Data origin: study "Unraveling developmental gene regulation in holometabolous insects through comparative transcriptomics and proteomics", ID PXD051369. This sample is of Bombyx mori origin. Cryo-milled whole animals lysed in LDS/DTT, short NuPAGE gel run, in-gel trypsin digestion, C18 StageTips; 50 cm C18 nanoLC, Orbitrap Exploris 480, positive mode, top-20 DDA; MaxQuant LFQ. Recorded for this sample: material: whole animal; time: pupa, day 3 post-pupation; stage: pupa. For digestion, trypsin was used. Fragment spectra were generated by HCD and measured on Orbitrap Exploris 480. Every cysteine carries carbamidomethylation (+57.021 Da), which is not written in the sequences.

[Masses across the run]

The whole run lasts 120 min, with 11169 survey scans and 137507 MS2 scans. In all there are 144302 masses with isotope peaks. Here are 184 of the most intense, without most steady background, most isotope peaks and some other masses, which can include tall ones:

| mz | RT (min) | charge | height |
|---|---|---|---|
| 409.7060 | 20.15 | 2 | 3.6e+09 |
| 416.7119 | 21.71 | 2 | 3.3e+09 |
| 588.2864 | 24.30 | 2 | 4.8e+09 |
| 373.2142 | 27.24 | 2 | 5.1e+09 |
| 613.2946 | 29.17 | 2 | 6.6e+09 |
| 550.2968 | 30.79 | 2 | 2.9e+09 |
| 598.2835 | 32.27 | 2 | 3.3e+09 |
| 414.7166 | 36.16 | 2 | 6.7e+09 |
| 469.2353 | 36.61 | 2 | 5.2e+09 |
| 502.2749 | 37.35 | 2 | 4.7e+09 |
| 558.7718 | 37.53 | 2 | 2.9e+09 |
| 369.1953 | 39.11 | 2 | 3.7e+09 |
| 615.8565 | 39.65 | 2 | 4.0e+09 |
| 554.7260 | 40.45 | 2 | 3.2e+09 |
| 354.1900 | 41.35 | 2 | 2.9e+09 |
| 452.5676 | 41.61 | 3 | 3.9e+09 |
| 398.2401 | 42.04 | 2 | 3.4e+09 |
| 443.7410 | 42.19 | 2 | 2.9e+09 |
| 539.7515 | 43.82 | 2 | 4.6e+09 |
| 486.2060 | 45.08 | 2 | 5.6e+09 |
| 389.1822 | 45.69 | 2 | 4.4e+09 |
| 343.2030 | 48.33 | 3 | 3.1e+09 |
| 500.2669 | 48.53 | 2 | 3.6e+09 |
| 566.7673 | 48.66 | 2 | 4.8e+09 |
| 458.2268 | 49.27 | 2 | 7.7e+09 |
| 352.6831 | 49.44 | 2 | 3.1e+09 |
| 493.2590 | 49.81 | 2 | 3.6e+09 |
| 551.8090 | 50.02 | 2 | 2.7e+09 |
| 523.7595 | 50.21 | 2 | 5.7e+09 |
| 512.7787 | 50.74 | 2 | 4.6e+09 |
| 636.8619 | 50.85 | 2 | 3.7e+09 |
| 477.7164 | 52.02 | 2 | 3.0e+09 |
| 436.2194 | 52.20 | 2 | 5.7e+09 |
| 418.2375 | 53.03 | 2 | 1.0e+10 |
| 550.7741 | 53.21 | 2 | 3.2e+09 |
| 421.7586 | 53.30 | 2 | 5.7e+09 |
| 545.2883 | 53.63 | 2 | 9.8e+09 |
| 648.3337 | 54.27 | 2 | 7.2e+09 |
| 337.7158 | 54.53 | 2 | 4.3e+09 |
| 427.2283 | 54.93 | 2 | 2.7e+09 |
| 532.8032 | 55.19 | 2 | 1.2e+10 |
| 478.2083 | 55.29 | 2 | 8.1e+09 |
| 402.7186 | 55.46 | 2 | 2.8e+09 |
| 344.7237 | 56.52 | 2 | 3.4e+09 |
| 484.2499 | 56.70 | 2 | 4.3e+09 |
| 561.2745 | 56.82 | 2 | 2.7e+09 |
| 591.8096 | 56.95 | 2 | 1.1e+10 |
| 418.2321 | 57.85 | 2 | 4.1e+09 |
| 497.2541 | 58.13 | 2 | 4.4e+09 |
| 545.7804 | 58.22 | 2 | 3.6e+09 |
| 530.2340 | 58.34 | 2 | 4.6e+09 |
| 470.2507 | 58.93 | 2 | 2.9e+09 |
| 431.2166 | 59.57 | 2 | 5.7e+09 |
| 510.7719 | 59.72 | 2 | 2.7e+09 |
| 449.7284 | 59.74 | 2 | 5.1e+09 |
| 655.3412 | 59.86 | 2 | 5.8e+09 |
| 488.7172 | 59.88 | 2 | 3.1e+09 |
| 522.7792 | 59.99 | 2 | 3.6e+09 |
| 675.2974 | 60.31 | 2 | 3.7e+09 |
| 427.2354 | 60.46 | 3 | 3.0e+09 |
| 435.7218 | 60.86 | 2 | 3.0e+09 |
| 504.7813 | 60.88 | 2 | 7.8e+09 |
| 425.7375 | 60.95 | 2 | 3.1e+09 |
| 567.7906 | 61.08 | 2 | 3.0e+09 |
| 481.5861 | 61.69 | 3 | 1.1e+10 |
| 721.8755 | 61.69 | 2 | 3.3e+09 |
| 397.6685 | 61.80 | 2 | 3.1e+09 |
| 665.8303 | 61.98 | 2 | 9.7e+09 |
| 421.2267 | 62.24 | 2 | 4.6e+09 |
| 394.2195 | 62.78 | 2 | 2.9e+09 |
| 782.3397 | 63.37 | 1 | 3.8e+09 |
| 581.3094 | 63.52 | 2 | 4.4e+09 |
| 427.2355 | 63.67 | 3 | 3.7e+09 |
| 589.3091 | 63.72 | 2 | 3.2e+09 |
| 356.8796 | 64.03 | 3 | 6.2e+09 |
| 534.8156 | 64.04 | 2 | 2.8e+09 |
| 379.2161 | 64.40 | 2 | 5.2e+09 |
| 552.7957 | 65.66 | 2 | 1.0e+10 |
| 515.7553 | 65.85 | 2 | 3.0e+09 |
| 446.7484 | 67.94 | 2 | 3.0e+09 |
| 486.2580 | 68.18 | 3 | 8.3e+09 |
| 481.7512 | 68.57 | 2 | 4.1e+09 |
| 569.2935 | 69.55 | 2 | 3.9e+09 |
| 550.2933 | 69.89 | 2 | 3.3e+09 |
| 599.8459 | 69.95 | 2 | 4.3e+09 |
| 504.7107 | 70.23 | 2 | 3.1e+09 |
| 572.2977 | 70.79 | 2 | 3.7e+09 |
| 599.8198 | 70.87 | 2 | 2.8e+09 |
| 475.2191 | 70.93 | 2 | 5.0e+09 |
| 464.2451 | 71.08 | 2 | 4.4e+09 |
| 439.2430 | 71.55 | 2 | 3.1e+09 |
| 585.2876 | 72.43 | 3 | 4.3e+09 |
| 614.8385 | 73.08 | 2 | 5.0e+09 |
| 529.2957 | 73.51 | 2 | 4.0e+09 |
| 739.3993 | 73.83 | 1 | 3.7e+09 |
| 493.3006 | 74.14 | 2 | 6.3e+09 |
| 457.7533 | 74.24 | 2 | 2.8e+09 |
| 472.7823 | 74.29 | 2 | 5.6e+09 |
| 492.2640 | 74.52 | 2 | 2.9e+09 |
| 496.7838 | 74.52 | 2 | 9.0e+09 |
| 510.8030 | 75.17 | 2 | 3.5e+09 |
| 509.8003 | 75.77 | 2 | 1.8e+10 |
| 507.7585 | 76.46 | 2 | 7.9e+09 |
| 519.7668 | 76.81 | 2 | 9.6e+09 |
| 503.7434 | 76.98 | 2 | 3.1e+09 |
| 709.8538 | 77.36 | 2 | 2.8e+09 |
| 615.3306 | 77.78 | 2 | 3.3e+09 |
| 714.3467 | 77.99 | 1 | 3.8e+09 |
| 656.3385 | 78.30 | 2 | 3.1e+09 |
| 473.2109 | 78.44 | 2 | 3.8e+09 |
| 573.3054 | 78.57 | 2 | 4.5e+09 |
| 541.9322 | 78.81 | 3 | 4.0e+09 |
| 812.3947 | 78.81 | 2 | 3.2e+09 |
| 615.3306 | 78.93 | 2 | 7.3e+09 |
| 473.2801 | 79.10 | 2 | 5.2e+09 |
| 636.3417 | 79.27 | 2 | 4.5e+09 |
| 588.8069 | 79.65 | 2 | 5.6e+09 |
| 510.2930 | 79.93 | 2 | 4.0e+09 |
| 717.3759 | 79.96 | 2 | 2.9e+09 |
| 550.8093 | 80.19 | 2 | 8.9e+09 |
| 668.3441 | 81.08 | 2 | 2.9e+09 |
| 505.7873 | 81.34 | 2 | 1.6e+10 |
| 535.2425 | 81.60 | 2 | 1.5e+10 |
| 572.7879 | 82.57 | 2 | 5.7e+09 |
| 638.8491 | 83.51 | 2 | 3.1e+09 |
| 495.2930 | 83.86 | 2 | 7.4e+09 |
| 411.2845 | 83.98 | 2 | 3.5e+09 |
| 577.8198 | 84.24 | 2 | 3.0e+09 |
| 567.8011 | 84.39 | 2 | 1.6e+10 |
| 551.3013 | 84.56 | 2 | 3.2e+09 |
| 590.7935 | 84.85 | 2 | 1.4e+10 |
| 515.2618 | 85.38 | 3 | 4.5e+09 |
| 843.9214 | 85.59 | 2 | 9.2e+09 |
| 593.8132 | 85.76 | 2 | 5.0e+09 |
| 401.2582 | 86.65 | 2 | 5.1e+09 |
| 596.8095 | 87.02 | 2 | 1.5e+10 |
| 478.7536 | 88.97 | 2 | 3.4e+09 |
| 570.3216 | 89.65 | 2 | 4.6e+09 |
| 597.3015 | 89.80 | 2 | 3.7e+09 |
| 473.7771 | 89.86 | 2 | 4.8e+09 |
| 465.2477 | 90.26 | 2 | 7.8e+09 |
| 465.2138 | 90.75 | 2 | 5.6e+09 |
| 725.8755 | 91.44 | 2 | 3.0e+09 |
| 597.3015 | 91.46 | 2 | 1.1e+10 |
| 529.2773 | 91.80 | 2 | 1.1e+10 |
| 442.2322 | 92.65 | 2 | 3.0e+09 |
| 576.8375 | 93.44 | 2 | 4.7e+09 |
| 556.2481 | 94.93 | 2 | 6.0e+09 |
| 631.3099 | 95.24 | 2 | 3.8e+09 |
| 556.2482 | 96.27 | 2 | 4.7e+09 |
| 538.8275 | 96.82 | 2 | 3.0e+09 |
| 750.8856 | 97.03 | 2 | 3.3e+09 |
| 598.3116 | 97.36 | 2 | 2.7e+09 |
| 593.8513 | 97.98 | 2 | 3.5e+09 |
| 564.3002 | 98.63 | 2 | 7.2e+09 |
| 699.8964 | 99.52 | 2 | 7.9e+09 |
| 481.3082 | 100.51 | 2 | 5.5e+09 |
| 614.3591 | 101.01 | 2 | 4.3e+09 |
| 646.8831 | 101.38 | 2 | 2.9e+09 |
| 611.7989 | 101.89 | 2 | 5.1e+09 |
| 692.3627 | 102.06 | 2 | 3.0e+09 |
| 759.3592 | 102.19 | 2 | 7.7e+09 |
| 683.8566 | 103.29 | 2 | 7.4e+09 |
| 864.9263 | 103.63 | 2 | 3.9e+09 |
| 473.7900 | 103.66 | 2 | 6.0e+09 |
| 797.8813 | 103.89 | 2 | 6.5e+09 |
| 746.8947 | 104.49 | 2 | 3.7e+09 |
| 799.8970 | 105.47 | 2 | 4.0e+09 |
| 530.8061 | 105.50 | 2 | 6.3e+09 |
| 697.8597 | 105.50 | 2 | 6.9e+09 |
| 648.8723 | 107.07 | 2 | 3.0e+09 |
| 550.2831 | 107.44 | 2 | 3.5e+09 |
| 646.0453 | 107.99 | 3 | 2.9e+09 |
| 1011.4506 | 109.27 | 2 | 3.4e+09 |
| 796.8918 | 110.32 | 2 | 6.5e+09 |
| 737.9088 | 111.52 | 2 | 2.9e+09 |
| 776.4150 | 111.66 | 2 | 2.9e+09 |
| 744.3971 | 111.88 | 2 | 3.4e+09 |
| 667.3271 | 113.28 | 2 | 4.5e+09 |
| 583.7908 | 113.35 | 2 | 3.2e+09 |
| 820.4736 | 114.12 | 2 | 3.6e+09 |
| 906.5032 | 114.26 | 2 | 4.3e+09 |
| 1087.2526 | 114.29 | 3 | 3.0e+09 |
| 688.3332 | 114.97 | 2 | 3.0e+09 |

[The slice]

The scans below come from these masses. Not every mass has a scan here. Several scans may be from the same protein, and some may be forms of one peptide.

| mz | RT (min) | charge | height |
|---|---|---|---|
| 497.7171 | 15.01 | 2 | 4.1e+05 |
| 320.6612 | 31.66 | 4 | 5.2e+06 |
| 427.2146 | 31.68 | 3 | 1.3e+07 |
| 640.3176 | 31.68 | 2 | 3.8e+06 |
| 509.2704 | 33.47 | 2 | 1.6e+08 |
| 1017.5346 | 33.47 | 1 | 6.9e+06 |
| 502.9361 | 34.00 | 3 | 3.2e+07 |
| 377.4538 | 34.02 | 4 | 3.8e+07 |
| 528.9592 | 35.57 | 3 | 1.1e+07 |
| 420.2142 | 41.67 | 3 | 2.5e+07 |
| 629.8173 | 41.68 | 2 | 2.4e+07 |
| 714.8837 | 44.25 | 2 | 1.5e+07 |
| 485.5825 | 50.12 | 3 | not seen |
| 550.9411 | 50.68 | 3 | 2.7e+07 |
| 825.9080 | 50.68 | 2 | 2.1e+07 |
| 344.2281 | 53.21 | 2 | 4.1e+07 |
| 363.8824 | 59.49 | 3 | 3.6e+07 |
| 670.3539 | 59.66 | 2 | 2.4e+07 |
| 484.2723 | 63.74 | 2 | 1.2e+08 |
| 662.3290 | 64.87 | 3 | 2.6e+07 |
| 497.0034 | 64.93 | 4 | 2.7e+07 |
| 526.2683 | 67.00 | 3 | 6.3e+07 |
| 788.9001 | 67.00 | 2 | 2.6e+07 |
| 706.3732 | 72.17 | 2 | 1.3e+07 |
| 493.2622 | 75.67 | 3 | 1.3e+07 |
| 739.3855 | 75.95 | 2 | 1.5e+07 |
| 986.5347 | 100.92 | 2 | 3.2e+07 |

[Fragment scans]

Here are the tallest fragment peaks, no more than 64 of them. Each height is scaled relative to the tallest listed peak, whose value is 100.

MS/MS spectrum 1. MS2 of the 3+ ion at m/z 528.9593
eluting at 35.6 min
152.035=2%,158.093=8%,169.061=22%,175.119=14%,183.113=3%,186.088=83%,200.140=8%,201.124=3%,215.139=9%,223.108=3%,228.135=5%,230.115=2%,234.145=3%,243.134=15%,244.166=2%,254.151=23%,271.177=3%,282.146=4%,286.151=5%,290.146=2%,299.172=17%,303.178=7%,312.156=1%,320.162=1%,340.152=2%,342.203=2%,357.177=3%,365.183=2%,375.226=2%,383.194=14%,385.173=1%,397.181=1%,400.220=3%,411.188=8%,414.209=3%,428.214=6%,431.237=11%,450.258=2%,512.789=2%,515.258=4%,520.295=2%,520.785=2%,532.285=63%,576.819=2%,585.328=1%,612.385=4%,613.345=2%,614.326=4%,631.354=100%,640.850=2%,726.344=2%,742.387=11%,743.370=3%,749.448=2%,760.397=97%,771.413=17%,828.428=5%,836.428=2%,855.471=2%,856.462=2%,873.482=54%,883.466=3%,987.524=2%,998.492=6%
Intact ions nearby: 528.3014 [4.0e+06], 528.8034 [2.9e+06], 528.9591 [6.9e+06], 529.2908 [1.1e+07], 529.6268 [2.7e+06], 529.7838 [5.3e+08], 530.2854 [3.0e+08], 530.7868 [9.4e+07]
Marked peaks:
- 234.15: y2
- 375.23: b6++
- 512.79: b8++
- 576.82: b9++
- 612.39: b5
- 640.85: b10++
- 749.45: b6
- 836.43: y7
Proposed peptide: RQILTHFQQQASK
Match probability: 90%
From: K Homology domain-containing protein (A0A8R2QUL6)

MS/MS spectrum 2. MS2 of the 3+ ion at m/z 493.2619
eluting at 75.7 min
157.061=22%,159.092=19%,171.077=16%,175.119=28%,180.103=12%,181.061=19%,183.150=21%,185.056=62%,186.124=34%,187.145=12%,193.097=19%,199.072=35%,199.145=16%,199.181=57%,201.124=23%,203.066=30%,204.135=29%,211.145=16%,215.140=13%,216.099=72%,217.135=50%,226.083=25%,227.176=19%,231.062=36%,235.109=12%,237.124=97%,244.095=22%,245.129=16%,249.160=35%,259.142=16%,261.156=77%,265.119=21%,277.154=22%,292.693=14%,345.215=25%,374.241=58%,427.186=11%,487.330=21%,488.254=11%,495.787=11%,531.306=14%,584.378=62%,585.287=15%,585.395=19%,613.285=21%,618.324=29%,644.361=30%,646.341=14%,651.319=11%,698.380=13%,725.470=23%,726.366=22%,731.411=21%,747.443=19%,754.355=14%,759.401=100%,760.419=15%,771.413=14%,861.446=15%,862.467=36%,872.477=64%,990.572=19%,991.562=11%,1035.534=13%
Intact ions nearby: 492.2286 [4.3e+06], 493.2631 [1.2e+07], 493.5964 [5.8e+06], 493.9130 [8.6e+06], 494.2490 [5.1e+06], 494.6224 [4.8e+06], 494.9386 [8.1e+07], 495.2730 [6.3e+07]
Marked peaks:
- 186.12: y2-H2O
- 204.14: y2
- 216.10: a2
- 226.08: b2-H2O
- 244.10: b2
- 261.16: y3
- 292.69: y6++
- 374.24: y4
- 487.33: y5
- 488.25: internal PFKD
- 495.79: y9++
- 584.38: y6
- 651.32: internal PFKDY
- 747.44: y7
- 862.47: y8
- 990.57: y9
Proposed peptide: NEPFKDYPLLGGK
Match probability: 99%
From: Phosphatidylinositol transfer protein N-terminal domain-containing protein (A0A8R1WIL8)

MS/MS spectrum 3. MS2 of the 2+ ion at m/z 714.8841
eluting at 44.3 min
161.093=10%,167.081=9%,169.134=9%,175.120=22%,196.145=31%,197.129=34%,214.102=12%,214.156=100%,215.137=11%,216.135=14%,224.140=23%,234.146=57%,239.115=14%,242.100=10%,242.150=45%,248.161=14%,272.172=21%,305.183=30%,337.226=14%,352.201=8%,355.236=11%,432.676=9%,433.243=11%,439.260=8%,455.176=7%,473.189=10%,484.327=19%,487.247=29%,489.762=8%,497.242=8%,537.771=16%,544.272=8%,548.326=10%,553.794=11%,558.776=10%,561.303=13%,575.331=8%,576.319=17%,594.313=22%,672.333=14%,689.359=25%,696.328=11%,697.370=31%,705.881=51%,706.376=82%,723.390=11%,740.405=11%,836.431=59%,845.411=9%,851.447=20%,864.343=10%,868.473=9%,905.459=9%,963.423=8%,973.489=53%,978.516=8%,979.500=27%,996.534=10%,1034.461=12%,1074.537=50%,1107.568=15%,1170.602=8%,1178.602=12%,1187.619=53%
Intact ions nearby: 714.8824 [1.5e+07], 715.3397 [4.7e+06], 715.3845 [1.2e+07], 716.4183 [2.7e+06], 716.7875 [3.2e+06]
Marked peaks:
- 214.16: a2
- 216.14: y2-H2O
- 224.14: b2-H2O
- 234.15: y2
- 239.12: internal TH
- 242.15: b2
- 305.18: y3
- 337.23: b3-H2O
- 352.20: internal LTH
- 355.24: b3
- 433.24: y4
- 439.26: b4-NH3
- 487.25: y8++
- 489.76: b8-H2O++
- 537.77: y9++
- 544.27: y5-NH3
- 553.79: b9-H2O++
- 561.30: y5
- 575.33: b5-H2O
- 576.32: b5-NH3
- 594.31: y10++
- 672.33: y6-NH3
- 689.36: y6
- 705.88: prec-H2O++
- 706.38: prec-NH3++
- 723.39: b6-NH3
- 740.41: b6
- 836.43: y7
- 851.45: b7-NH3
- 868.47: b7
- 973.49: y8
- 978.52: b8-H2O
- 979.50: b8-NH3
- 996.53: b8
- 1074.54: y9
- 1107.57: b9-NH3
- 1170.60: y10-NH3
- 1178.60: b10-NH3
- 1187.62: y10
Proposed peptide: QILTHFQQQASK
Match probability: 99%
From: K Homology domain-containing protein (A0A8R2QUL6)

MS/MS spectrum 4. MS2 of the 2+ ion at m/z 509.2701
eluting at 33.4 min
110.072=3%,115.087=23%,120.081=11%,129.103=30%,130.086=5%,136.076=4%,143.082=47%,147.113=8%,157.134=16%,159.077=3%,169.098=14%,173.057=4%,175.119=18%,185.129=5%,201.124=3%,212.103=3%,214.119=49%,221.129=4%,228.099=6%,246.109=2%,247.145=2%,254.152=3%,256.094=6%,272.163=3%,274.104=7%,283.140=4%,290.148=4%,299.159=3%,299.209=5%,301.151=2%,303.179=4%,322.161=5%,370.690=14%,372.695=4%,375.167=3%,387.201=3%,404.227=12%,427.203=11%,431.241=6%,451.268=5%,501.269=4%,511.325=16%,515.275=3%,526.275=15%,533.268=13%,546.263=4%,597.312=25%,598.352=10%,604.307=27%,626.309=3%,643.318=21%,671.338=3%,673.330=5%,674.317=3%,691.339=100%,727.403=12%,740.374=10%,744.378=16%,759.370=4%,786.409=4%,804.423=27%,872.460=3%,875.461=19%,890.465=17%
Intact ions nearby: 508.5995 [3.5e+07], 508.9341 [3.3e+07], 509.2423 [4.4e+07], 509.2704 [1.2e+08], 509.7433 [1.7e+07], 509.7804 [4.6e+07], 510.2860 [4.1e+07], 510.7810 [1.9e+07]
Marked peaks:
- 115.09: a2
- 143.08: b2
- 157.13: internal AL-CO
- 159.08: internal SA
- 175.12: y1
- 185.13: internal AL
- 201.12: internal LS
- 214.12: b3
- 254.15: internal ALS-H2O
- 272.16: internal ALS
- 303.18: y3
- 387.20: y4-NH3
- 404.23: y4
- 533.27: y5
- 604.31: y6
- 673.33: y7-H2O
- 674.32: y7-NH3
- 691.34: y7
- 786.41: y8-H2O
- 804.42: y8
- 875.46: y9
Proposed peptide: AAALSAETGAR
Match probability: 99%
From: K Homology domain-containing protein (A0A8R2QUL6)

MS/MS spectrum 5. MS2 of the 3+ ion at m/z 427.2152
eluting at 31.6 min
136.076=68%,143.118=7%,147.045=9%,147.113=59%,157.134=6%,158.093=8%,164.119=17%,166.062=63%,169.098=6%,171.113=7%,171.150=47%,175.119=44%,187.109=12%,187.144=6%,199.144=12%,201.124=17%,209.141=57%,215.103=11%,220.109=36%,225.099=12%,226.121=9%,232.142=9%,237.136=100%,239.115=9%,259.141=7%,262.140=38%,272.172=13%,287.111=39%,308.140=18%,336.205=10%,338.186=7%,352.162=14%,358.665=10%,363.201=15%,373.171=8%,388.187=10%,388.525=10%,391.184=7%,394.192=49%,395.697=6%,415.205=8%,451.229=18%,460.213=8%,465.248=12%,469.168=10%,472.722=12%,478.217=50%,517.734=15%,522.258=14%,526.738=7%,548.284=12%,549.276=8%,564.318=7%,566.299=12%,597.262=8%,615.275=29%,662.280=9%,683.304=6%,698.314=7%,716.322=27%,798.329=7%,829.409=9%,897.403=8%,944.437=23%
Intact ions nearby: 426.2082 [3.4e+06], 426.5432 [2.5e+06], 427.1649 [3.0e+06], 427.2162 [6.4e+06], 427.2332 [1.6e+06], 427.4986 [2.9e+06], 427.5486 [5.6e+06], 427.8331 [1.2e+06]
Marked peaks:
- 147.11: y1
- 187.11: internal VD-CO
- 209.14: a2
- 215.10: internal VD
- 225.10: internal HS
- 226.12: b4++
- 237.14: b2
- 239.12: internal TH
- 262.14: y2
- 308.14: y5++
- 336.21: b3
- 352.16: internal HVD
- 358.67: y6++
- 373.17: y3-H2O
- 391.18: y3
- 394.19: y10+++
- 415.21: y7++
- 451.23: b4
- 465.25: internal HVDI
- 469.17: internal HSED
- 472.72: y8++
- 478.22: y4
- 522.26: y9++
- 564.32: b5
- 597.26: y5-H2O
- 615.28: y5
- 698.31: y6-H2O
- 716.32: y6
- 829.41: y7
- 944.44: y8
Proposed peptide: VHVDITHSEDK
Match probability: 99%
From: K Homology domain-containing protein (A0A8R2QUL6)

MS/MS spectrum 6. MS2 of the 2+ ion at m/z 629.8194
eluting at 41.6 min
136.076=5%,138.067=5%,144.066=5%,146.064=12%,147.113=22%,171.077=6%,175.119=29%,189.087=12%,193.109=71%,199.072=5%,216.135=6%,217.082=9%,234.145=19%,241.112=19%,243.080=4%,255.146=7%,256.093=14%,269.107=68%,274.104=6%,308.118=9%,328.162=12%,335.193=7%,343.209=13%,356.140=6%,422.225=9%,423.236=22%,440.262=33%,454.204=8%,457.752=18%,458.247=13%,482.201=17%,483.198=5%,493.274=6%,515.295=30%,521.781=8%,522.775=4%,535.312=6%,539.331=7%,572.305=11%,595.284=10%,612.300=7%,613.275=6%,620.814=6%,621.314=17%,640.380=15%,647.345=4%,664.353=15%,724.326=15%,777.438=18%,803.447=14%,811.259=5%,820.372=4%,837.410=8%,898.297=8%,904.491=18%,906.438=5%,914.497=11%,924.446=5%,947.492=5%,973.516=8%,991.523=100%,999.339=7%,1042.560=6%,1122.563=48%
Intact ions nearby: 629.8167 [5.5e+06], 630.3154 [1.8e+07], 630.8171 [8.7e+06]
Marked peaks:
- 147.11: y1
- 189.09: a2
- 199.07: b2-H2O
- 216.14: y2-H2O
- 217.08: b2
- 234.15: y2
- 256.09: b3-H2O
- 274.10: b3
- 335.19: y3
- 422.23: y4
- 454.20: a5
- 457.75: y8++
- 482.20: b5
- 493.27: y9++
- 521.78: y10++
- 535.31: y5
- 572.31: y11++
- 595.28: b6
- 620.81: prec-H2O++
- 664.35: y6
- 724.33: b7
- 777.44: y7
- 837.41: b8
- 906.44: b9-H2O
- 914.50: y8
- 924.45: b9
- 1042.56: y10
Proposed peptide: DTGAHIEISTSK
Match probability: 99%
From: K Homology domain-containing protein (A0A8R2QUL6)
Likely co-fragmented peptide: HMSTYTVPPAR/2 at m/z 630.32, with y1 175.12, b2 269.11, y3 343.21, b3 356.14, y4 440.26, y5 539.33, y6 640.38, y7 803.45, b7 820.37, y8 904.49, y9 991.52, y10 1122.56

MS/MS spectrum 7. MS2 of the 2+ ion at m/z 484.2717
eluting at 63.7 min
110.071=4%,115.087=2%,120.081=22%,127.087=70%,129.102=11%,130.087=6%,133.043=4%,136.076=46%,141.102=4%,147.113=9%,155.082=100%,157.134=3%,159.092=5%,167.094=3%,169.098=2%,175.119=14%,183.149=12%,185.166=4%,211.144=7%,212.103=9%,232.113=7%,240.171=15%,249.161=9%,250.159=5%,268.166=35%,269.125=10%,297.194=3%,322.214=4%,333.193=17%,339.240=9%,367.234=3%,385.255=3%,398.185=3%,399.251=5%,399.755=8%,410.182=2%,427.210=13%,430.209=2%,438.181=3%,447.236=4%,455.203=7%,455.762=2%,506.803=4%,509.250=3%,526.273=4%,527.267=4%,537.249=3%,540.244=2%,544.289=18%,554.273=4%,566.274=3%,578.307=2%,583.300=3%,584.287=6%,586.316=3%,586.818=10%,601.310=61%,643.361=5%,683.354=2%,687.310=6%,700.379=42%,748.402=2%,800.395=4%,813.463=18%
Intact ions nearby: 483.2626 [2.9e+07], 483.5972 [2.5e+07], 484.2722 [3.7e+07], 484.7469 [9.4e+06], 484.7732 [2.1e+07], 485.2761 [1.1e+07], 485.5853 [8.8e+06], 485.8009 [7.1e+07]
Marked peaks:
- 127.09: a2
- 129.10: y1-H2O
- 130.09: y1-NH3
- 147.11: y1
- 155.08: b2
- 159.09: imm(W)
- 183.15: internal PL-CO
- 211.14: internal PL
- 212.10: internal PN
- 240.17: a3
- 268.17: b3
- 269.13: internal GPN
- 333.19: y2
- 339.24: a4
- 367.23: b4
- 398.19: internal PNW
- 430.21: y3-NH3
- 447.24: y3
- 455.20: internal GPNW
- 455.76: y8++
- 527.27: y4-NH3
- 544.29: y4
- 584.29: y5-NH3
- 601.31: y5
- 683.35: y6-NH3
- 700.38: y6
- 813.46: y7
Proposed peptide: GPLVGPNWK
Match probability: 99%
From: Phosphatidylinositol transfer protein N-terminal domain-containing protein (A0A8R1WIL8)

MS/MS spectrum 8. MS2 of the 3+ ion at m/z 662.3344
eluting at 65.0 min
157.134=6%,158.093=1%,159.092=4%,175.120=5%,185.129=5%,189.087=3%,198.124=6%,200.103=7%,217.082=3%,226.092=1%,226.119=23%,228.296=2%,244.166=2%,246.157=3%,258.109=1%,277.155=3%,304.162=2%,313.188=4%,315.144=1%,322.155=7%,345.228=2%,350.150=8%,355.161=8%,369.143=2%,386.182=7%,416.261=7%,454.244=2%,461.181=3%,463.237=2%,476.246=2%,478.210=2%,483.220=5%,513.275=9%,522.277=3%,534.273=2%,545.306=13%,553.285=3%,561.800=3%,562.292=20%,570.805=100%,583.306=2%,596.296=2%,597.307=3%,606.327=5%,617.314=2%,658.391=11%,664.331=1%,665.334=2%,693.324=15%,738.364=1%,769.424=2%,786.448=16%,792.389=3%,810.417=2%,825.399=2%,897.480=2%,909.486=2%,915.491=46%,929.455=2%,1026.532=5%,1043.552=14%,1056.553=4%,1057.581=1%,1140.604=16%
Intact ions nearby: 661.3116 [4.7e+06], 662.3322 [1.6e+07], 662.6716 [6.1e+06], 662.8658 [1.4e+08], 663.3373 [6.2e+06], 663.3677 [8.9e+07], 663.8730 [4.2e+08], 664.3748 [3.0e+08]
Marked peaks:
- 158.09: y1-NH3
- 175.12: y1
- 226.12: b3-H2O
- 304.16: y2
- 597.31: b11++
- 693.32: y5
- 792.39: y6
- 810.42: b8
- 909.49: b9
- 929.46: y7
- 1056.55: b10
Proposed peptide: VGSSLHTQVFHVPYEER
Match probability: 90%
From: K Homology domain-containing protein (A0A8R2QUL6)
Likely co-fragmented peptide: LAPQEQIEAVAR/2 at m/z 662.87, with b2 185.13, y2 246.16, y3 345.23, y4 416.26, y5 545.31, y6 658.39, y7 786.45, y8 915.49, y9 1043.55, y10 1140.60

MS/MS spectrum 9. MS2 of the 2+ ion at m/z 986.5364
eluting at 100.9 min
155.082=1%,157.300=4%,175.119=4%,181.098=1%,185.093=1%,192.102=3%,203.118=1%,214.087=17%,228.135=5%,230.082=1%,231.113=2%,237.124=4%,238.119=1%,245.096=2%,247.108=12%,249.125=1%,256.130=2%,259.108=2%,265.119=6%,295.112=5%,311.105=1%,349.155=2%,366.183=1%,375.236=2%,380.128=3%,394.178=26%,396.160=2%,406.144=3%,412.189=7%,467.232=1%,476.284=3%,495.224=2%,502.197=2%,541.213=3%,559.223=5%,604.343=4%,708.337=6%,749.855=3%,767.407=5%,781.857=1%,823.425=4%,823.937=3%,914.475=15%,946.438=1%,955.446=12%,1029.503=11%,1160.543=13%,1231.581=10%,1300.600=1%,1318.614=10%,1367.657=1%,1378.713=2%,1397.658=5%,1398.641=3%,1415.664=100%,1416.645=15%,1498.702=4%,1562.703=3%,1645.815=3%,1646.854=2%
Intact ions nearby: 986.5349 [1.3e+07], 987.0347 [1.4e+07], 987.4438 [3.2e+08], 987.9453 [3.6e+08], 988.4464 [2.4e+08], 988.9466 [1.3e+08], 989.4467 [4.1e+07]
Marked peaks:
- 228.14: b2
- 823.43: y16++
- 1378.71: y13
Proposed peptide: INVPGISDNSEIITITGTK
Match probability: 60%
From: K Homology domain-containing protein (A0A8R2QUL6), if the peptide is right
Likely co-fragmented peptide: YTFM(ox)PSAMDFYQTSLR/2 at m/z 987.44, with y1 175.12, b2 265.12, y3 375.24, b3 412.19, y4 476.28, b4 559.22, y5 604.34, y6 767.41, y7 914.48, y8 1029.50, y9 1160.54, y10 1231.58, y11 1318.61, y12 1415.66, y13 1562.70

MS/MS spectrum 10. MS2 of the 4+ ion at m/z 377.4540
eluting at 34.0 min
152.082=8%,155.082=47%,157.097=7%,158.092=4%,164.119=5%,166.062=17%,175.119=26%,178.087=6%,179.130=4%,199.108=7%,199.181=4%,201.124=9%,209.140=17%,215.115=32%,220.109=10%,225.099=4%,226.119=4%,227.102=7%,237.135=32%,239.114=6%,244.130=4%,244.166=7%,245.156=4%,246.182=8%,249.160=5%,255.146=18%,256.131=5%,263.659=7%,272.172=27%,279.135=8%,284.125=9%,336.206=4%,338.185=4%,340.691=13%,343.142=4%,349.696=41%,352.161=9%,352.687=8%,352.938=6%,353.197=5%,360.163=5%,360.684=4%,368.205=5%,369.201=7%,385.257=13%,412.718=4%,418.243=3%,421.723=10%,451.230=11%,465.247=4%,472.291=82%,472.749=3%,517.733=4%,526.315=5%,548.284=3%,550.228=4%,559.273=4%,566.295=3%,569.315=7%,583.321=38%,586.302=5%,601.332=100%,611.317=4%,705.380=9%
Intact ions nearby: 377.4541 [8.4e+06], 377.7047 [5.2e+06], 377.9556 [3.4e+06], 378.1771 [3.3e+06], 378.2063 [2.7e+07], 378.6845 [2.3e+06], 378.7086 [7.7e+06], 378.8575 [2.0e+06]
Against scan 5, the neutral mass is about 227.16 Da heavier. The peaks in common include that scan's b2, b3, b4 and b4++. Moved by the same mass, divided by the ion's charge: scan 5's y4 to 705.38 (y6 here), y5++ to 421.72 (y7++ here), y8++ to 586.30 (y10++ here).
Marked peaks:
- 179.13: y3-NH3++
- 209.14: a2
- 226.12: b4++
- 237.14: b2
- 245.16: y4++
- 246.18: y2
- 336.21: b3
- 352.69: y12++++
- 352.94: y12++++ 13C
- 353.20: y6++
- 412.72: y7-H2O++
- 421.72: y7++
- 451.23: b4
- 586.30: y10++
- 705.38: y6
Proposed peptide: VHVDITHSEDKVK
Match probability: 90%
From: K Homology domain-containing protein (A0A8R2QUL6)
Likely co-fragmented peptide: GPESLPR/2 at m/z 378.21, with b2 155.08, y1 175.12, y2 272.17, b3 284.13, y3 385.26, y4 472.29, y5 601.33

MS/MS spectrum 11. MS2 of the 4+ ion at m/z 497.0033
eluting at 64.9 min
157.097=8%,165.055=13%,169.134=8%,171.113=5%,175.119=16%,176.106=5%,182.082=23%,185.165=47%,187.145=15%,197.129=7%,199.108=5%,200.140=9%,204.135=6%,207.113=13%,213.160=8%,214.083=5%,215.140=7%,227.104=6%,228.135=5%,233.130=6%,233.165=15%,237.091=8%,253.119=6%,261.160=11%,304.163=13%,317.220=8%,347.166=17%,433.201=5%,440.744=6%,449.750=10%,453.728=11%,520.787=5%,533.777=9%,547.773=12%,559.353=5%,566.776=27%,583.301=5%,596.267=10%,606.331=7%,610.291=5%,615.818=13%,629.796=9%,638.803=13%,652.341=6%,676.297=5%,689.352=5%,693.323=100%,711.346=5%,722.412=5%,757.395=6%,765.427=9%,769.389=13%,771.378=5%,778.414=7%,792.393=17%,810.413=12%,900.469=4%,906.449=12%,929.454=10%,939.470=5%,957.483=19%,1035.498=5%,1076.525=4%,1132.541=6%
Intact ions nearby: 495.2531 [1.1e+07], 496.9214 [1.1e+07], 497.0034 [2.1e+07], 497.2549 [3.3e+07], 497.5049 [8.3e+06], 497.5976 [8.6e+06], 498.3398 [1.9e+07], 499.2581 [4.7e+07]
Same neutral mass as scan 8, at another charge and at about the same time. Shared peaks include scan 8's b8, y1, y2, y5, y6 and y7.
Marked peaks:
- 157.10: b2
- 175.12: y1
- 304.16: y2
- 347.17: y5++
- 433.20: y3
- 596.27: y4
- 676.30: y5-NH3
- 693.32: y5
- 771.38: y12++
- 792.39: y6
- 810.41: b8
- 906.45: y15-NH3++
- 929.45: y7
- 1076.53: y8
Proposed peptide: VGSSLHTQVFHVPYEER
Match probability: 99%
From: K Homology domain-containing protein (A0A8R2QUL6)

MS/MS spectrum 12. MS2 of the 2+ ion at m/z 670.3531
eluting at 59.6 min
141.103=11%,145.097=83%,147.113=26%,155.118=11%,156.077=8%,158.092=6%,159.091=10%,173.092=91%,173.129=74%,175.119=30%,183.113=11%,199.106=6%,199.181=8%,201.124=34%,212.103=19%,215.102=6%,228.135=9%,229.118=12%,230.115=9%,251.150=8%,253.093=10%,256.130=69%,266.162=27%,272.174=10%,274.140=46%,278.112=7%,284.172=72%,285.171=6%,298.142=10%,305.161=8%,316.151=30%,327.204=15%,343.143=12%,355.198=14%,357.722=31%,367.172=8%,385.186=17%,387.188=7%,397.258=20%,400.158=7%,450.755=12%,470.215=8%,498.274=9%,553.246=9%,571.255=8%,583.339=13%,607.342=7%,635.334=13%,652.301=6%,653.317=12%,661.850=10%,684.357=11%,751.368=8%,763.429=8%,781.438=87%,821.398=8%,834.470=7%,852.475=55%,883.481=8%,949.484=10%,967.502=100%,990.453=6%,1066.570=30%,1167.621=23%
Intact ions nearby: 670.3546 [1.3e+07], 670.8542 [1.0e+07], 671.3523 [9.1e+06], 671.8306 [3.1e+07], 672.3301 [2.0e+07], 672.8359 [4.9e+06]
Marked peaks:
- 145.10: a2
- 147.11: y1
- 159.09: imm(W)
- 173.09: b2
- 173.13: internal TV-CO
- 183.11: internal TV-H2O
- 199.11: internal PT
- 201.12: internal TV
- 215.10: internal VD
- 251.15: internal IH
- 256.13: b3-H2O
- 266.16: y2-H2O
- 274.14: b3
- 284.17: y2
- 298.14: internal TVD-H2O
- 316.15: internal TVD
- 355.20: b4-H2O
- 385.19: internal PTW
- 387.19: internal ATVD
- 397.26: y3
- 498.27: internal PTWI
- 583.34: y4
- 635.33: internal PTWIH
- 763.43: y6-H2O
- 781.44: y6
- 834.47: y7-H2O
- 852.48: y7
- 949.48: y8-H2O
- 967.50: y8
- 1066.57: y9
- 1167.62: y10
Proposed peptide: TATVDAPTWIHK
Match probability: 99%
From: K Homology domain-containing protein (A0A8R2QUL6)

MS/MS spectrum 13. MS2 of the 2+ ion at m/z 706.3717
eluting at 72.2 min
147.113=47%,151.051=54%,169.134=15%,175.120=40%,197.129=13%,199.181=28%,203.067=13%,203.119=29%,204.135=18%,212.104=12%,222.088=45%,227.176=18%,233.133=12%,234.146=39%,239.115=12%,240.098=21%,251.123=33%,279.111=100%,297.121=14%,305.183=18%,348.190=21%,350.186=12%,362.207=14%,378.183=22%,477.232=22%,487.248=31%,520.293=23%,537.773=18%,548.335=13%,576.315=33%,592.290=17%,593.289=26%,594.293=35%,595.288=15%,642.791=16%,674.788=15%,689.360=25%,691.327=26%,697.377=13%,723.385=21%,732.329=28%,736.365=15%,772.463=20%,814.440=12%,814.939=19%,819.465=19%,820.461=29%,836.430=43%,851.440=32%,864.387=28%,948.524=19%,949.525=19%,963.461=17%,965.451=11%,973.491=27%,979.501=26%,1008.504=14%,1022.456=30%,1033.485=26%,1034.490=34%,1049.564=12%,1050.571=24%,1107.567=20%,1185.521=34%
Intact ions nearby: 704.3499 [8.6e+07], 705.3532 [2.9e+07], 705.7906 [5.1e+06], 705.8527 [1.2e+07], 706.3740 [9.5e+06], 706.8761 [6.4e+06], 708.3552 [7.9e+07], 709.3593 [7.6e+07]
Against scan 3, the neutral mass is about 17.02 Da lighter. The peaks in common include that scan's y2, y3, y6, y7, y8, y8++ and y9++. Moved by the same mass: that scan's b6 to 723.39, b7 to 851.44, b8 to 979.50.
Marked peaks:
- 147.11: y1
- 197.13: a2
- 234.15: y2
- 305.18: y3
- 487.25: y8++
- 537.77: y9++
- 576.32: b5
- 689.36: y6
- 723.39: b6
- 836.43: y7
- 851.44: b7
- 973.49: y8
- 979.50: b8
- 1107.57: b9
Proposed peptide: (pyro)-QILTHFQQQASK
Match probability: 99%
From: K Homology domain-containing protein (A0A8R2QUL6)

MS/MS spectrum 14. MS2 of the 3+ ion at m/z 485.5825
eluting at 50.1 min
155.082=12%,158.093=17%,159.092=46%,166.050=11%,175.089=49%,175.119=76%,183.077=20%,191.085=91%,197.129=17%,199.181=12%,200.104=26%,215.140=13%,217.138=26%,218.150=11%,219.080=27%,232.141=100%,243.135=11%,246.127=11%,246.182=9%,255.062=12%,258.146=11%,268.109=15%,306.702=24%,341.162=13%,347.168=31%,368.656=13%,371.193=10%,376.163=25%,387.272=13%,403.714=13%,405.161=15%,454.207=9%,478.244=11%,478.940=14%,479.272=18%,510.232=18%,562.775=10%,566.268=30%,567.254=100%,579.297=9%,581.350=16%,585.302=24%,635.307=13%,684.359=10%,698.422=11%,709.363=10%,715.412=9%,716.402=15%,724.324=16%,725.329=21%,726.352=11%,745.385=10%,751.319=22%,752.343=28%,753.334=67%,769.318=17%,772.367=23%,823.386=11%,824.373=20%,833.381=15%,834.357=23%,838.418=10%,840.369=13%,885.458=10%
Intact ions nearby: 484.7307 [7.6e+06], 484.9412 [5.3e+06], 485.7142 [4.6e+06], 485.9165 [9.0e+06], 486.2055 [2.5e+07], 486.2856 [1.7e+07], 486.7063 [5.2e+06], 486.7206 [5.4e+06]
Marked peaks:
- 183.08: b2-NH3
- 200.10: b2
- 246.18: y2
- 562.78: y9-H2O++
- 635.31: y5
- 772.37: y6
- 885.46: y7
Proposed peptide: AQIEQIHEEMVK
Match probability: 90%
From: K Homology domain-containing protein (A0A8R2QUL6)

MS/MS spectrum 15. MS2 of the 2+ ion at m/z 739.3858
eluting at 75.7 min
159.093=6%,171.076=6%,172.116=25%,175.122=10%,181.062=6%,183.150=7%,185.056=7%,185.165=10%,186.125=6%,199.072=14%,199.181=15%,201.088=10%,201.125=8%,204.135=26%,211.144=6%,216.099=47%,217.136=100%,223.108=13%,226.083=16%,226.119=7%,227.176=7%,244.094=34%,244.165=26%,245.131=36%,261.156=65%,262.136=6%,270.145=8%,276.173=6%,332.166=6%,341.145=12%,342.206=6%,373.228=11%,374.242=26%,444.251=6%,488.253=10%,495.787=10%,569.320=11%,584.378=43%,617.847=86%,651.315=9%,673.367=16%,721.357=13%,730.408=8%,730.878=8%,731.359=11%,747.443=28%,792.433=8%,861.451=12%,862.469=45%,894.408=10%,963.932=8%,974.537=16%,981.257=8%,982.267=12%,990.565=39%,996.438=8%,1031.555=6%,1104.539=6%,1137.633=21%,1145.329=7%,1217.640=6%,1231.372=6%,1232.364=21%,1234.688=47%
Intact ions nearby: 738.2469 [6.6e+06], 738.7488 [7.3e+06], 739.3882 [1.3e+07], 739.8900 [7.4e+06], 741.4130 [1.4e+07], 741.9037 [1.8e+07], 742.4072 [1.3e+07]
The same neutral mass as scan 2, in a different charge state and at about the same time. Recurring here: scan 2's y2, y3, y4, y6, y7, y8, y9 and y9++.
Marked peaks:
- 183.15: internal PL-CO
- 186.13: y2-H2O
- 199.18: internal LL-CO
- 204.14: y2
- 211.14: internal PL
- 216.10: a2
- 217.14: internal PF-CO
- 226.08: b2-H2O
- 227.18: internal LL
- 244.09: b2
- 245.13: internal PF
- 261.16: y3
- 276.17: internal FK
- 341.15: b3
- 373.23: internal PFK
- 374.24: y4
- 488.25: internal PFKD
- 495.79: y9++
- 569.32: y10++
- 584.38: y6
- 617.85: y11++
- 651.32: internal PFKDY
- 673.37: y12-H2O++
- 730.88: prec-NH3++
- 747.44: y7
- 862.47: y8
- 894.41: b7
- 990.57: y9
- 1104.54: b9
- 1137.63: y10
- 1234.69: y11
Proposed peptide: NEPFKDYPLLGGK
Match probability: 99%
From: Phosphatidylinositol transfer protein N-terminal domain-containing protein (A0A8R1WIL8)

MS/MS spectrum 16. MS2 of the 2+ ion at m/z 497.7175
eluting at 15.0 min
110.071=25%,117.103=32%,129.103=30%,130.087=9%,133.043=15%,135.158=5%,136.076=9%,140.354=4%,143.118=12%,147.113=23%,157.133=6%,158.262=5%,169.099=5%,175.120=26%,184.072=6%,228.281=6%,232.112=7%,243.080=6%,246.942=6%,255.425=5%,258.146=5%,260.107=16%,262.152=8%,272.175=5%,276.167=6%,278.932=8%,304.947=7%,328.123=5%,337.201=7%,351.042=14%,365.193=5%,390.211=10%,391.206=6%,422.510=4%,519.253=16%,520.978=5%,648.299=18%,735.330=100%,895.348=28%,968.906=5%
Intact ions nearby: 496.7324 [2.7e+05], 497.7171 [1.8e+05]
Marked peaks:
- 133.04: imm(C(cam))
- 175.12: y1
- 232.11: a2
- 260.11: b2
- 262.15: y2
- 390.21: y3
- 519.25: y4
- 648.30: y5
- 735.33: y6
Proposed peptide: VCSEEQSR
Match probability: 99%
From: K Homology domain-containing protein (A0A8R2QUL6)

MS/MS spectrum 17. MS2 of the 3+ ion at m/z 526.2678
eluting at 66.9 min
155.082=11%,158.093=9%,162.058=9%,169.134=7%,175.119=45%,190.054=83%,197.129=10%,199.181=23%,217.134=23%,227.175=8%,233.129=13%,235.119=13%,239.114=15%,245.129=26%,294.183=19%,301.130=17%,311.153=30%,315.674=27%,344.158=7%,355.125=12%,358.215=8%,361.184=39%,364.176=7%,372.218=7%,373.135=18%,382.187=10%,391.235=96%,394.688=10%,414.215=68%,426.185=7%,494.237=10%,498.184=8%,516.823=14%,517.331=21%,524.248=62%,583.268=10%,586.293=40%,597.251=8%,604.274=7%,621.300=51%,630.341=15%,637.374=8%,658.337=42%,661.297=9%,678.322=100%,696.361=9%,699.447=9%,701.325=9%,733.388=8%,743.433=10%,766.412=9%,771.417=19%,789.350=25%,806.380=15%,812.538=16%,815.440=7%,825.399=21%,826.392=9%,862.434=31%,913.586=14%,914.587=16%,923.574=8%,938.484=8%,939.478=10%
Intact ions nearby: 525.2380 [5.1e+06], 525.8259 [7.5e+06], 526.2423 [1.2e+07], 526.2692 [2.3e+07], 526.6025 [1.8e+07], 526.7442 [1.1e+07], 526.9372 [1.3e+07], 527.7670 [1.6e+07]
Marked peaks:
- 155.08: internal GP
- 158.09: y1-NH3
- 175.12: y1
- 217.13: internal PF-CO
- 235.12: internal HP
- 245.13: internal PF
- 301.13: internal YH
- 311.15: y5++
- 344.16: y3-NH3
- 358.22: internal PFI
- 361.18: y3
- 382.19: internal HPF
- 394.69: y7-H2O++
- 414.22: b3
- 524.25: y4
- 604.27: y5-NH3
- 621.30: y5
- 630.34: a5
- 658.34: b5
- 661.30: y6-NH3
- 678.32: y6
- 771.42: b6
- 789.35: y7-NH3
- 806.38: y7
- 938.48: b8-H2O
- 939.48: b8-NH3
Proposed peptide: IYHPFIQGPYGER
Match probability: 99%
From: K Homology domain-containing protein (A0A8R2QUL6)

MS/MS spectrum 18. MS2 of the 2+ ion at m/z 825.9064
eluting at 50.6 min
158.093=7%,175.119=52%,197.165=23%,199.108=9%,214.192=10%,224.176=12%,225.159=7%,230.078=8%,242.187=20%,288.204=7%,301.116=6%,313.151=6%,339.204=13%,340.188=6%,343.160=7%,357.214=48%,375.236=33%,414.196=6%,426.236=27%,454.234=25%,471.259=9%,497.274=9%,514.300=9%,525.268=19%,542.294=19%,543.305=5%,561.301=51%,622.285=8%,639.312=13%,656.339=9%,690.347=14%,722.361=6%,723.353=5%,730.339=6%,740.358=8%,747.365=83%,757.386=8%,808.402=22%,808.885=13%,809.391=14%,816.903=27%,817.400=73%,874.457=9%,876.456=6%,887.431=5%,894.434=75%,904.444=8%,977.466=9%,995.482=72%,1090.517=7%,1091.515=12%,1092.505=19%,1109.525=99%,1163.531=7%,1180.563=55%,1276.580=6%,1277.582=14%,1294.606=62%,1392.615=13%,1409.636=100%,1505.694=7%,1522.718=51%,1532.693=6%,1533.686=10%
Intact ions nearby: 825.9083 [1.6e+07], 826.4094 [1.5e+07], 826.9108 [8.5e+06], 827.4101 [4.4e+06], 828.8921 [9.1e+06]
Marked peaks:
- 158.09: y1-NH3
- 175.12: y1
- 214.19: a2
- 224.18: b2-H2O
- 225.16: b2-NH3
- 230.08: internal DN
- 242.19: b2
- 288.20: y2
- 301.12: internal DNA
- 339.20: b3-H2O
- 340.19: b3-NH3
- 343.16: internal LDN
- 357.21: b3
- 375.24: y3
- 454.23: b4-NH3
- 471.26: b4
- 514.30: a5
- 525.27: b5-NH3
- 542.29: b5
- 561.30: y5
- 639.31: b6-NH3
- 656.34: b6
- 690.35: y6
- 730.34: y7-NH3
- 740.36: b7-NH3
- 747.37: y7
- 757.39: b7
- 816.90: prec-H2O++
- 817.40: prec-NH3++
- 887.43: b8-NH3
- 894.43: y8
- 977.47: y9-H2O
- 995.48: y9
- 1090.52: b10
- 1091.52: y10-H2O
- 1092.51: y10-NH3
- 1109.53: y10
- 1163.53: y11-NH3
- 1180.56: y11
- 1276.58: b12
- 1277.58: y12-NH3
- 1294.61: y12
- 1392.62: y13-NH3
- 1409.64: y13
- 1505.69: y14-NH3
- 1522.72: y14
Proposed peptide: KLDNANTFGEGESLR
Match probability: 99%
From: K Homology domain-containing protein (A0A8R2QUL6)

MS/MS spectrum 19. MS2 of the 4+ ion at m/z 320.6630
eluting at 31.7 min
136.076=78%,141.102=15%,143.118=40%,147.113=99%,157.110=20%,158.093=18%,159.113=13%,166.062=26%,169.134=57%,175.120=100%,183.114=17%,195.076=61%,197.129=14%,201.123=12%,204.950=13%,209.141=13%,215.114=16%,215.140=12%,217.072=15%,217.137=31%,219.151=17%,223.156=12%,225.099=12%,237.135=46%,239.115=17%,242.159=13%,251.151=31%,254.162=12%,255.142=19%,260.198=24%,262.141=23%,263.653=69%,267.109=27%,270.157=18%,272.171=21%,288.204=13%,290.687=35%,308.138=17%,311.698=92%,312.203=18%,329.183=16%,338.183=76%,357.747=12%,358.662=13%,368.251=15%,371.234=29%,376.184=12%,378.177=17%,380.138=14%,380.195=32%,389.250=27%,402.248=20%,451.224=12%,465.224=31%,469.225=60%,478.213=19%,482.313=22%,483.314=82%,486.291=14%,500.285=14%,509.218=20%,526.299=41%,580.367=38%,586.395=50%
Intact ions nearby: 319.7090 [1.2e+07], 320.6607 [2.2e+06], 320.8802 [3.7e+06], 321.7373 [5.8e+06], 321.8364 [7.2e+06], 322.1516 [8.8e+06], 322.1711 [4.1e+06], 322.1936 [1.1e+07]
Same neutral mass as scan 5, at another charge and at about the same time. The peaks in common include that scan's b2, b4, y1, y2, y4, y5++ and y6++.
Marked peaks:
- 147.11: y1
- 209.14: a2
- 237.14: b2
- 262.14: y2
- 308.14: y5++
- 358.66: y6++
- 451.22: b4
- 478.21: y4
Proposed peptide: VHVDITHSEDK
Match probability: 90%
From: K Homology domain-containing protein (A0A8R2QUL6)

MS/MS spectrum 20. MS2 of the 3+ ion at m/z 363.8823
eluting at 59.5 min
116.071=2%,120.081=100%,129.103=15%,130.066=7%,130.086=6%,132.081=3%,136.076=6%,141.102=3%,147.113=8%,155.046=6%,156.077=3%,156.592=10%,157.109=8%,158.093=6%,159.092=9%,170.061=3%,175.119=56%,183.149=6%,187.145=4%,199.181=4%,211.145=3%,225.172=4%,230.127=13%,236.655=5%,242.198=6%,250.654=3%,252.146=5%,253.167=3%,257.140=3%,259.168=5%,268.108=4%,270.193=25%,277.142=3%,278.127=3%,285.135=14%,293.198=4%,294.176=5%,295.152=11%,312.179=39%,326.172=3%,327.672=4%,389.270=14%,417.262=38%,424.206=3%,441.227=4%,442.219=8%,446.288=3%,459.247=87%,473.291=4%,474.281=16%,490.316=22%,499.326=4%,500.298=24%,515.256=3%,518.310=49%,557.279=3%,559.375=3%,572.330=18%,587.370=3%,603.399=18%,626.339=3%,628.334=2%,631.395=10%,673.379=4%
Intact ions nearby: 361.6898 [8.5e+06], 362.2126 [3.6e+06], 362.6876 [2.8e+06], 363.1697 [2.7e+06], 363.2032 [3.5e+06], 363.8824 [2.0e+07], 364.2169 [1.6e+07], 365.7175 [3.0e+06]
Marked peaks:
- 120.08: imm(F)
- 156.59: y2++
- 157.11: y1-H2O
- 158.09: y1-NH3
- 175.12: y1
- 230.13: y3++
- 242.20: a2
- 250.65: b4-H2O++
- 253.17: b2-NH3
- 257.14: internal FH-CO
- 270.19: b2
- 285.14: internal FH
- 295.15: y2-NH3
- 312.18: y2
- 389.27: a3
- 417.26: b3
- 442.22: y3-NH3
- 459.25: y3
- 490.32: a4
- 500.30: b4-H2O
- 518.31: b4
- 572.33: y4
- 603.40: a5
- 631.40: b5
- 673.38: y5
Proposed peptide: RLFTIFHR
Match probability: 99%
From: Phosphatidylinositol transfer protein N-terminal domain-containing protein (A0A8R1WIL8)

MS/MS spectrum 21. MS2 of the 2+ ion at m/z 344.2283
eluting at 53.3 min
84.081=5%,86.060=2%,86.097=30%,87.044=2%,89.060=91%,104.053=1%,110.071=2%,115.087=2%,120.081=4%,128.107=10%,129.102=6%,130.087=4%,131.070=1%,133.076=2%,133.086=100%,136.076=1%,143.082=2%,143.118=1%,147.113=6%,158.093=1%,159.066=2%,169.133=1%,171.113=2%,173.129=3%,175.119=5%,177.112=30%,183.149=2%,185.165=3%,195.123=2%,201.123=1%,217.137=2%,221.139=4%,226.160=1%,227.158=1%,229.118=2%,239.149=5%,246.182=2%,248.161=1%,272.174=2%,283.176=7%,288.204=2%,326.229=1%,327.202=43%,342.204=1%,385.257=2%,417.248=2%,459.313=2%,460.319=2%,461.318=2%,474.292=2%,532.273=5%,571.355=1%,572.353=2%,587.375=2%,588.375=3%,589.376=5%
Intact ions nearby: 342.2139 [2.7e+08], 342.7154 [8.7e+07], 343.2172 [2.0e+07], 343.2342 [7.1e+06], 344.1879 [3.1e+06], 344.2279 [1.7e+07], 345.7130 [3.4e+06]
Marked peaks: none
Proposed peptide: unknown

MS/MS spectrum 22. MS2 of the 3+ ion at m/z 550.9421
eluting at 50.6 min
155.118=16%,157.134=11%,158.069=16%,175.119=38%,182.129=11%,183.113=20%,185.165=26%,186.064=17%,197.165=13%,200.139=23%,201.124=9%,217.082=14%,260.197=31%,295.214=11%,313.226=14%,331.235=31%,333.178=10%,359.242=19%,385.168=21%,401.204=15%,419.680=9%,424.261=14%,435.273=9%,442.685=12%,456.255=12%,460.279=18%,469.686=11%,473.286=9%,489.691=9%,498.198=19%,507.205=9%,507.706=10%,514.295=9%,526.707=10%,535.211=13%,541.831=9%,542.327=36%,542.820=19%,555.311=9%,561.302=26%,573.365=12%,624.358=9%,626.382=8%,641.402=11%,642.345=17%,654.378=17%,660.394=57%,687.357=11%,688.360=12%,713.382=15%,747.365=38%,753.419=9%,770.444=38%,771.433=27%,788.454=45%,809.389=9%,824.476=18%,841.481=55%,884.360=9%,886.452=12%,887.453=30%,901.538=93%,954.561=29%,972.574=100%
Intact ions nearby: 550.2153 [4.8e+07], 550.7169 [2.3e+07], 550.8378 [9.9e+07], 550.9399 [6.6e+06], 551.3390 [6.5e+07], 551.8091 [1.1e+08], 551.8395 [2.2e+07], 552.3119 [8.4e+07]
Same neutral mass as scan 18, at another charge and at about the same time. The peaks in common include that scan's y1, y5 and y7.
Marked peaks:
- 175.12: y1
- 561.30: y5
- 747.37: y7
- 886.45: b8-H2O
Proposed peptide: KLDNANTFGEGESLR
Match probability: 60%
From: K Homology domain-containing protein (A0A8R2QUL6), if the peptide is right

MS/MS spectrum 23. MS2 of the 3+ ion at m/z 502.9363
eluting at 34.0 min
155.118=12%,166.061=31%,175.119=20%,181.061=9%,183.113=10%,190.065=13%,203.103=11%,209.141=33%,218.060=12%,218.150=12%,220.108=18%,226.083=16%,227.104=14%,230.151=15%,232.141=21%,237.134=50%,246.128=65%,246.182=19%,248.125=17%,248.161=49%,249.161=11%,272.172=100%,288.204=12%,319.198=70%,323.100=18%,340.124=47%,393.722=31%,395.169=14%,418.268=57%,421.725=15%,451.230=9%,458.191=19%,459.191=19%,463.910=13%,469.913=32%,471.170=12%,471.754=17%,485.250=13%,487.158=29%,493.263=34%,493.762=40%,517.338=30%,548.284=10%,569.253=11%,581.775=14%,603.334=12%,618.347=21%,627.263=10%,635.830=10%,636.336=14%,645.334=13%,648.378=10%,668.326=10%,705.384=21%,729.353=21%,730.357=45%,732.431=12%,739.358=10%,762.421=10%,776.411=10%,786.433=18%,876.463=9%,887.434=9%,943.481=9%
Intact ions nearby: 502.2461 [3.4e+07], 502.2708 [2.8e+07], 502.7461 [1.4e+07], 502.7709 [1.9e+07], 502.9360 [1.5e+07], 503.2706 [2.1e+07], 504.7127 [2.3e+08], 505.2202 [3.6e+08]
Same neutral mass as scan 10, at another charge and at about the same time. Recurring here: that scan's b2, b4, y2, y6 and y7++.
Marked peaks:
- 209.14: a2
- 237.13: b2
- 246.18: y2
- 421.73: y7++
- 451.23: b4
- 469.91: y12+++
- 618.35: y5
- 635.83: y11++
- 636.34: y11++ 13C
- 705.38: y6
- 943.48: y8
Proposed peptide: VHVDITHSEDKVK
Match probability: 90%
From: K Homology domain-containing protein (A0A8R2QUL6)
Likely co-fragmented peptide: QNNMVVATK/2 at m/z 502.76, with y2 248.16, y3 319.20, y4 418.27, y5 517.34, y6 648.38, y7 762.42, y8 876.46

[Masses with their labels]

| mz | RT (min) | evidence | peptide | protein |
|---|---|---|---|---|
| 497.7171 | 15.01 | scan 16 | VCSEEQSR | K Homology domain-containing protein (A0A8R2QUL6) |
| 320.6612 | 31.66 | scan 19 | VHVDITHSEDK | K Homology domain-containing protein (A0A8R2QUL6) |
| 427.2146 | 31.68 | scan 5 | VHVDITHSEDK | K Homology domain-containing protein (A0A8R2QUL6) |
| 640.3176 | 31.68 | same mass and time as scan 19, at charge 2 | VHVDITHSEDK | K Homology domain-containing protein (A0A8R2QUL6) |
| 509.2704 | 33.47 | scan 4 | AAALSAETGAR | K Homology domain-containing protein (A0A8R2QUL6) |
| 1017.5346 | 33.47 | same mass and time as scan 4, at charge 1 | AAALSAETGAR | K Homology domain-containing protein (A0A8R2QUL6) |
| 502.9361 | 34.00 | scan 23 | VHVDITHSEDKVK | K Homology domain-containing protein (A0A8R2QUL6) |
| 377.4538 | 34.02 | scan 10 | VHVDITHSEDKVK | K Homology domain-containing protein (A0A8R2QUL6) |
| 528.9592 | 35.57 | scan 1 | RQILTHFQQQASK | K Homology domain-containing protein (A0A8R2QUL6) |
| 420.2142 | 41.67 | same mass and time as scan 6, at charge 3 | DTGAHIEISTSK | K Homology domain-containing protein (A0A8R2QUL6) |
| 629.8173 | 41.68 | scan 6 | DTGAHIEISTSK | K Homology domain-containing protein (A0A8R2QUL6) |
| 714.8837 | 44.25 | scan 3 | QILTHFQQQASK | K Homology domain-containing protein (A0A8R2QUL6) |
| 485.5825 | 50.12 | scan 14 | AQIEQIHEEMVK | K Homology domain-containing protein (A0A8R2QUL6) |
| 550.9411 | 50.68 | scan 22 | KLDNANTFGEGESLR (uncertain) | K Homology domain-containing protein (A0A8R2QUL6), if the peptide is right |
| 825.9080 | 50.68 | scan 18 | KLDNANTFGEGESLR | K Homology domain-containing protein (A0A8R2QUL6) |
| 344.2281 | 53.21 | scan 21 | unknown | - |
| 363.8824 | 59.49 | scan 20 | RLFTIFHR | Phosphatidylinositol transfer protein N-terminal domain-containing protein (A0A8R1WIL8) |
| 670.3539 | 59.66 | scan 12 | TATVDAPTWIHK | K Homology domain-containing protein (A0A8R2QUL6) |
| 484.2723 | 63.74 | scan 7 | GPLVGPNWK | Phosphatidylinositol transfer protein N-terminal domain-containing protein (A0A8R1WIL8) |
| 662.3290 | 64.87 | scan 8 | VGSSLHTQVFHVPYEER | K Homology domain-containing protein (A0A8R2QUL6) |
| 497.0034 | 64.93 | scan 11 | VGSSLHTQVFHVPYEER | K Homology domain-containing protein (A0A8R2QUL6) |
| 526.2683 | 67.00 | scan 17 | IYHPFIQGPYGER | K Homology domain-containing protein (A0A8R2QUL6) |
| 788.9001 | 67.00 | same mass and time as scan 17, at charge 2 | IYHPFIQGPYGER | K Homology domain-containing protein (A0A8R2QUL6) |
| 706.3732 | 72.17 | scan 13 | (pyro)-QILTHFQQQASK | K Homology domain-containing protein (A0A8R2QUL6) |
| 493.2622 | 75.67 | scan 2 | NEPFKDYPLLGGK | Phosphatidylinositol transfer protein N-terminal domain-containing protein (A0A8R1WIL8) |
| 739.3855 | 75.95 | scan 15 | NEPFKDYPLLGGK | Phosphatidylinositol transfer protein N-terminal domain-containing protein (A0A8R1WIL8) |
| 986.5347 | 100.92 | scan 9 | INVPGISDNSEIITITGTK (uncertain) | K Homology domain-containing protein (A0A8R2QUL6), if the peptide is right |

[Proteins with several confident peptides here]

- Scans 1, 3, 4, 5, 6, 8, 10, 11, 12, 13, 14, 16, 17, 18, 19 and 23: 12 peptides of K Homology domain-containing protein (A0A8R2QUL6). These scans cover residues 66-97, 105-116, 136-148, 209-216, 227-250, 277-288, 361-372 and 392-404 of its 1246 residues. Scans 9 and 22 may belong here too.
- Scans 2, 7, 15 and 20: 3 peptides of Phosphatidylinositol transfer protein N-terminal domain-containing protein (A0A8R1WIL8). These scans cover residues 44-56, 176-184 and 220-227 of its 272 residues.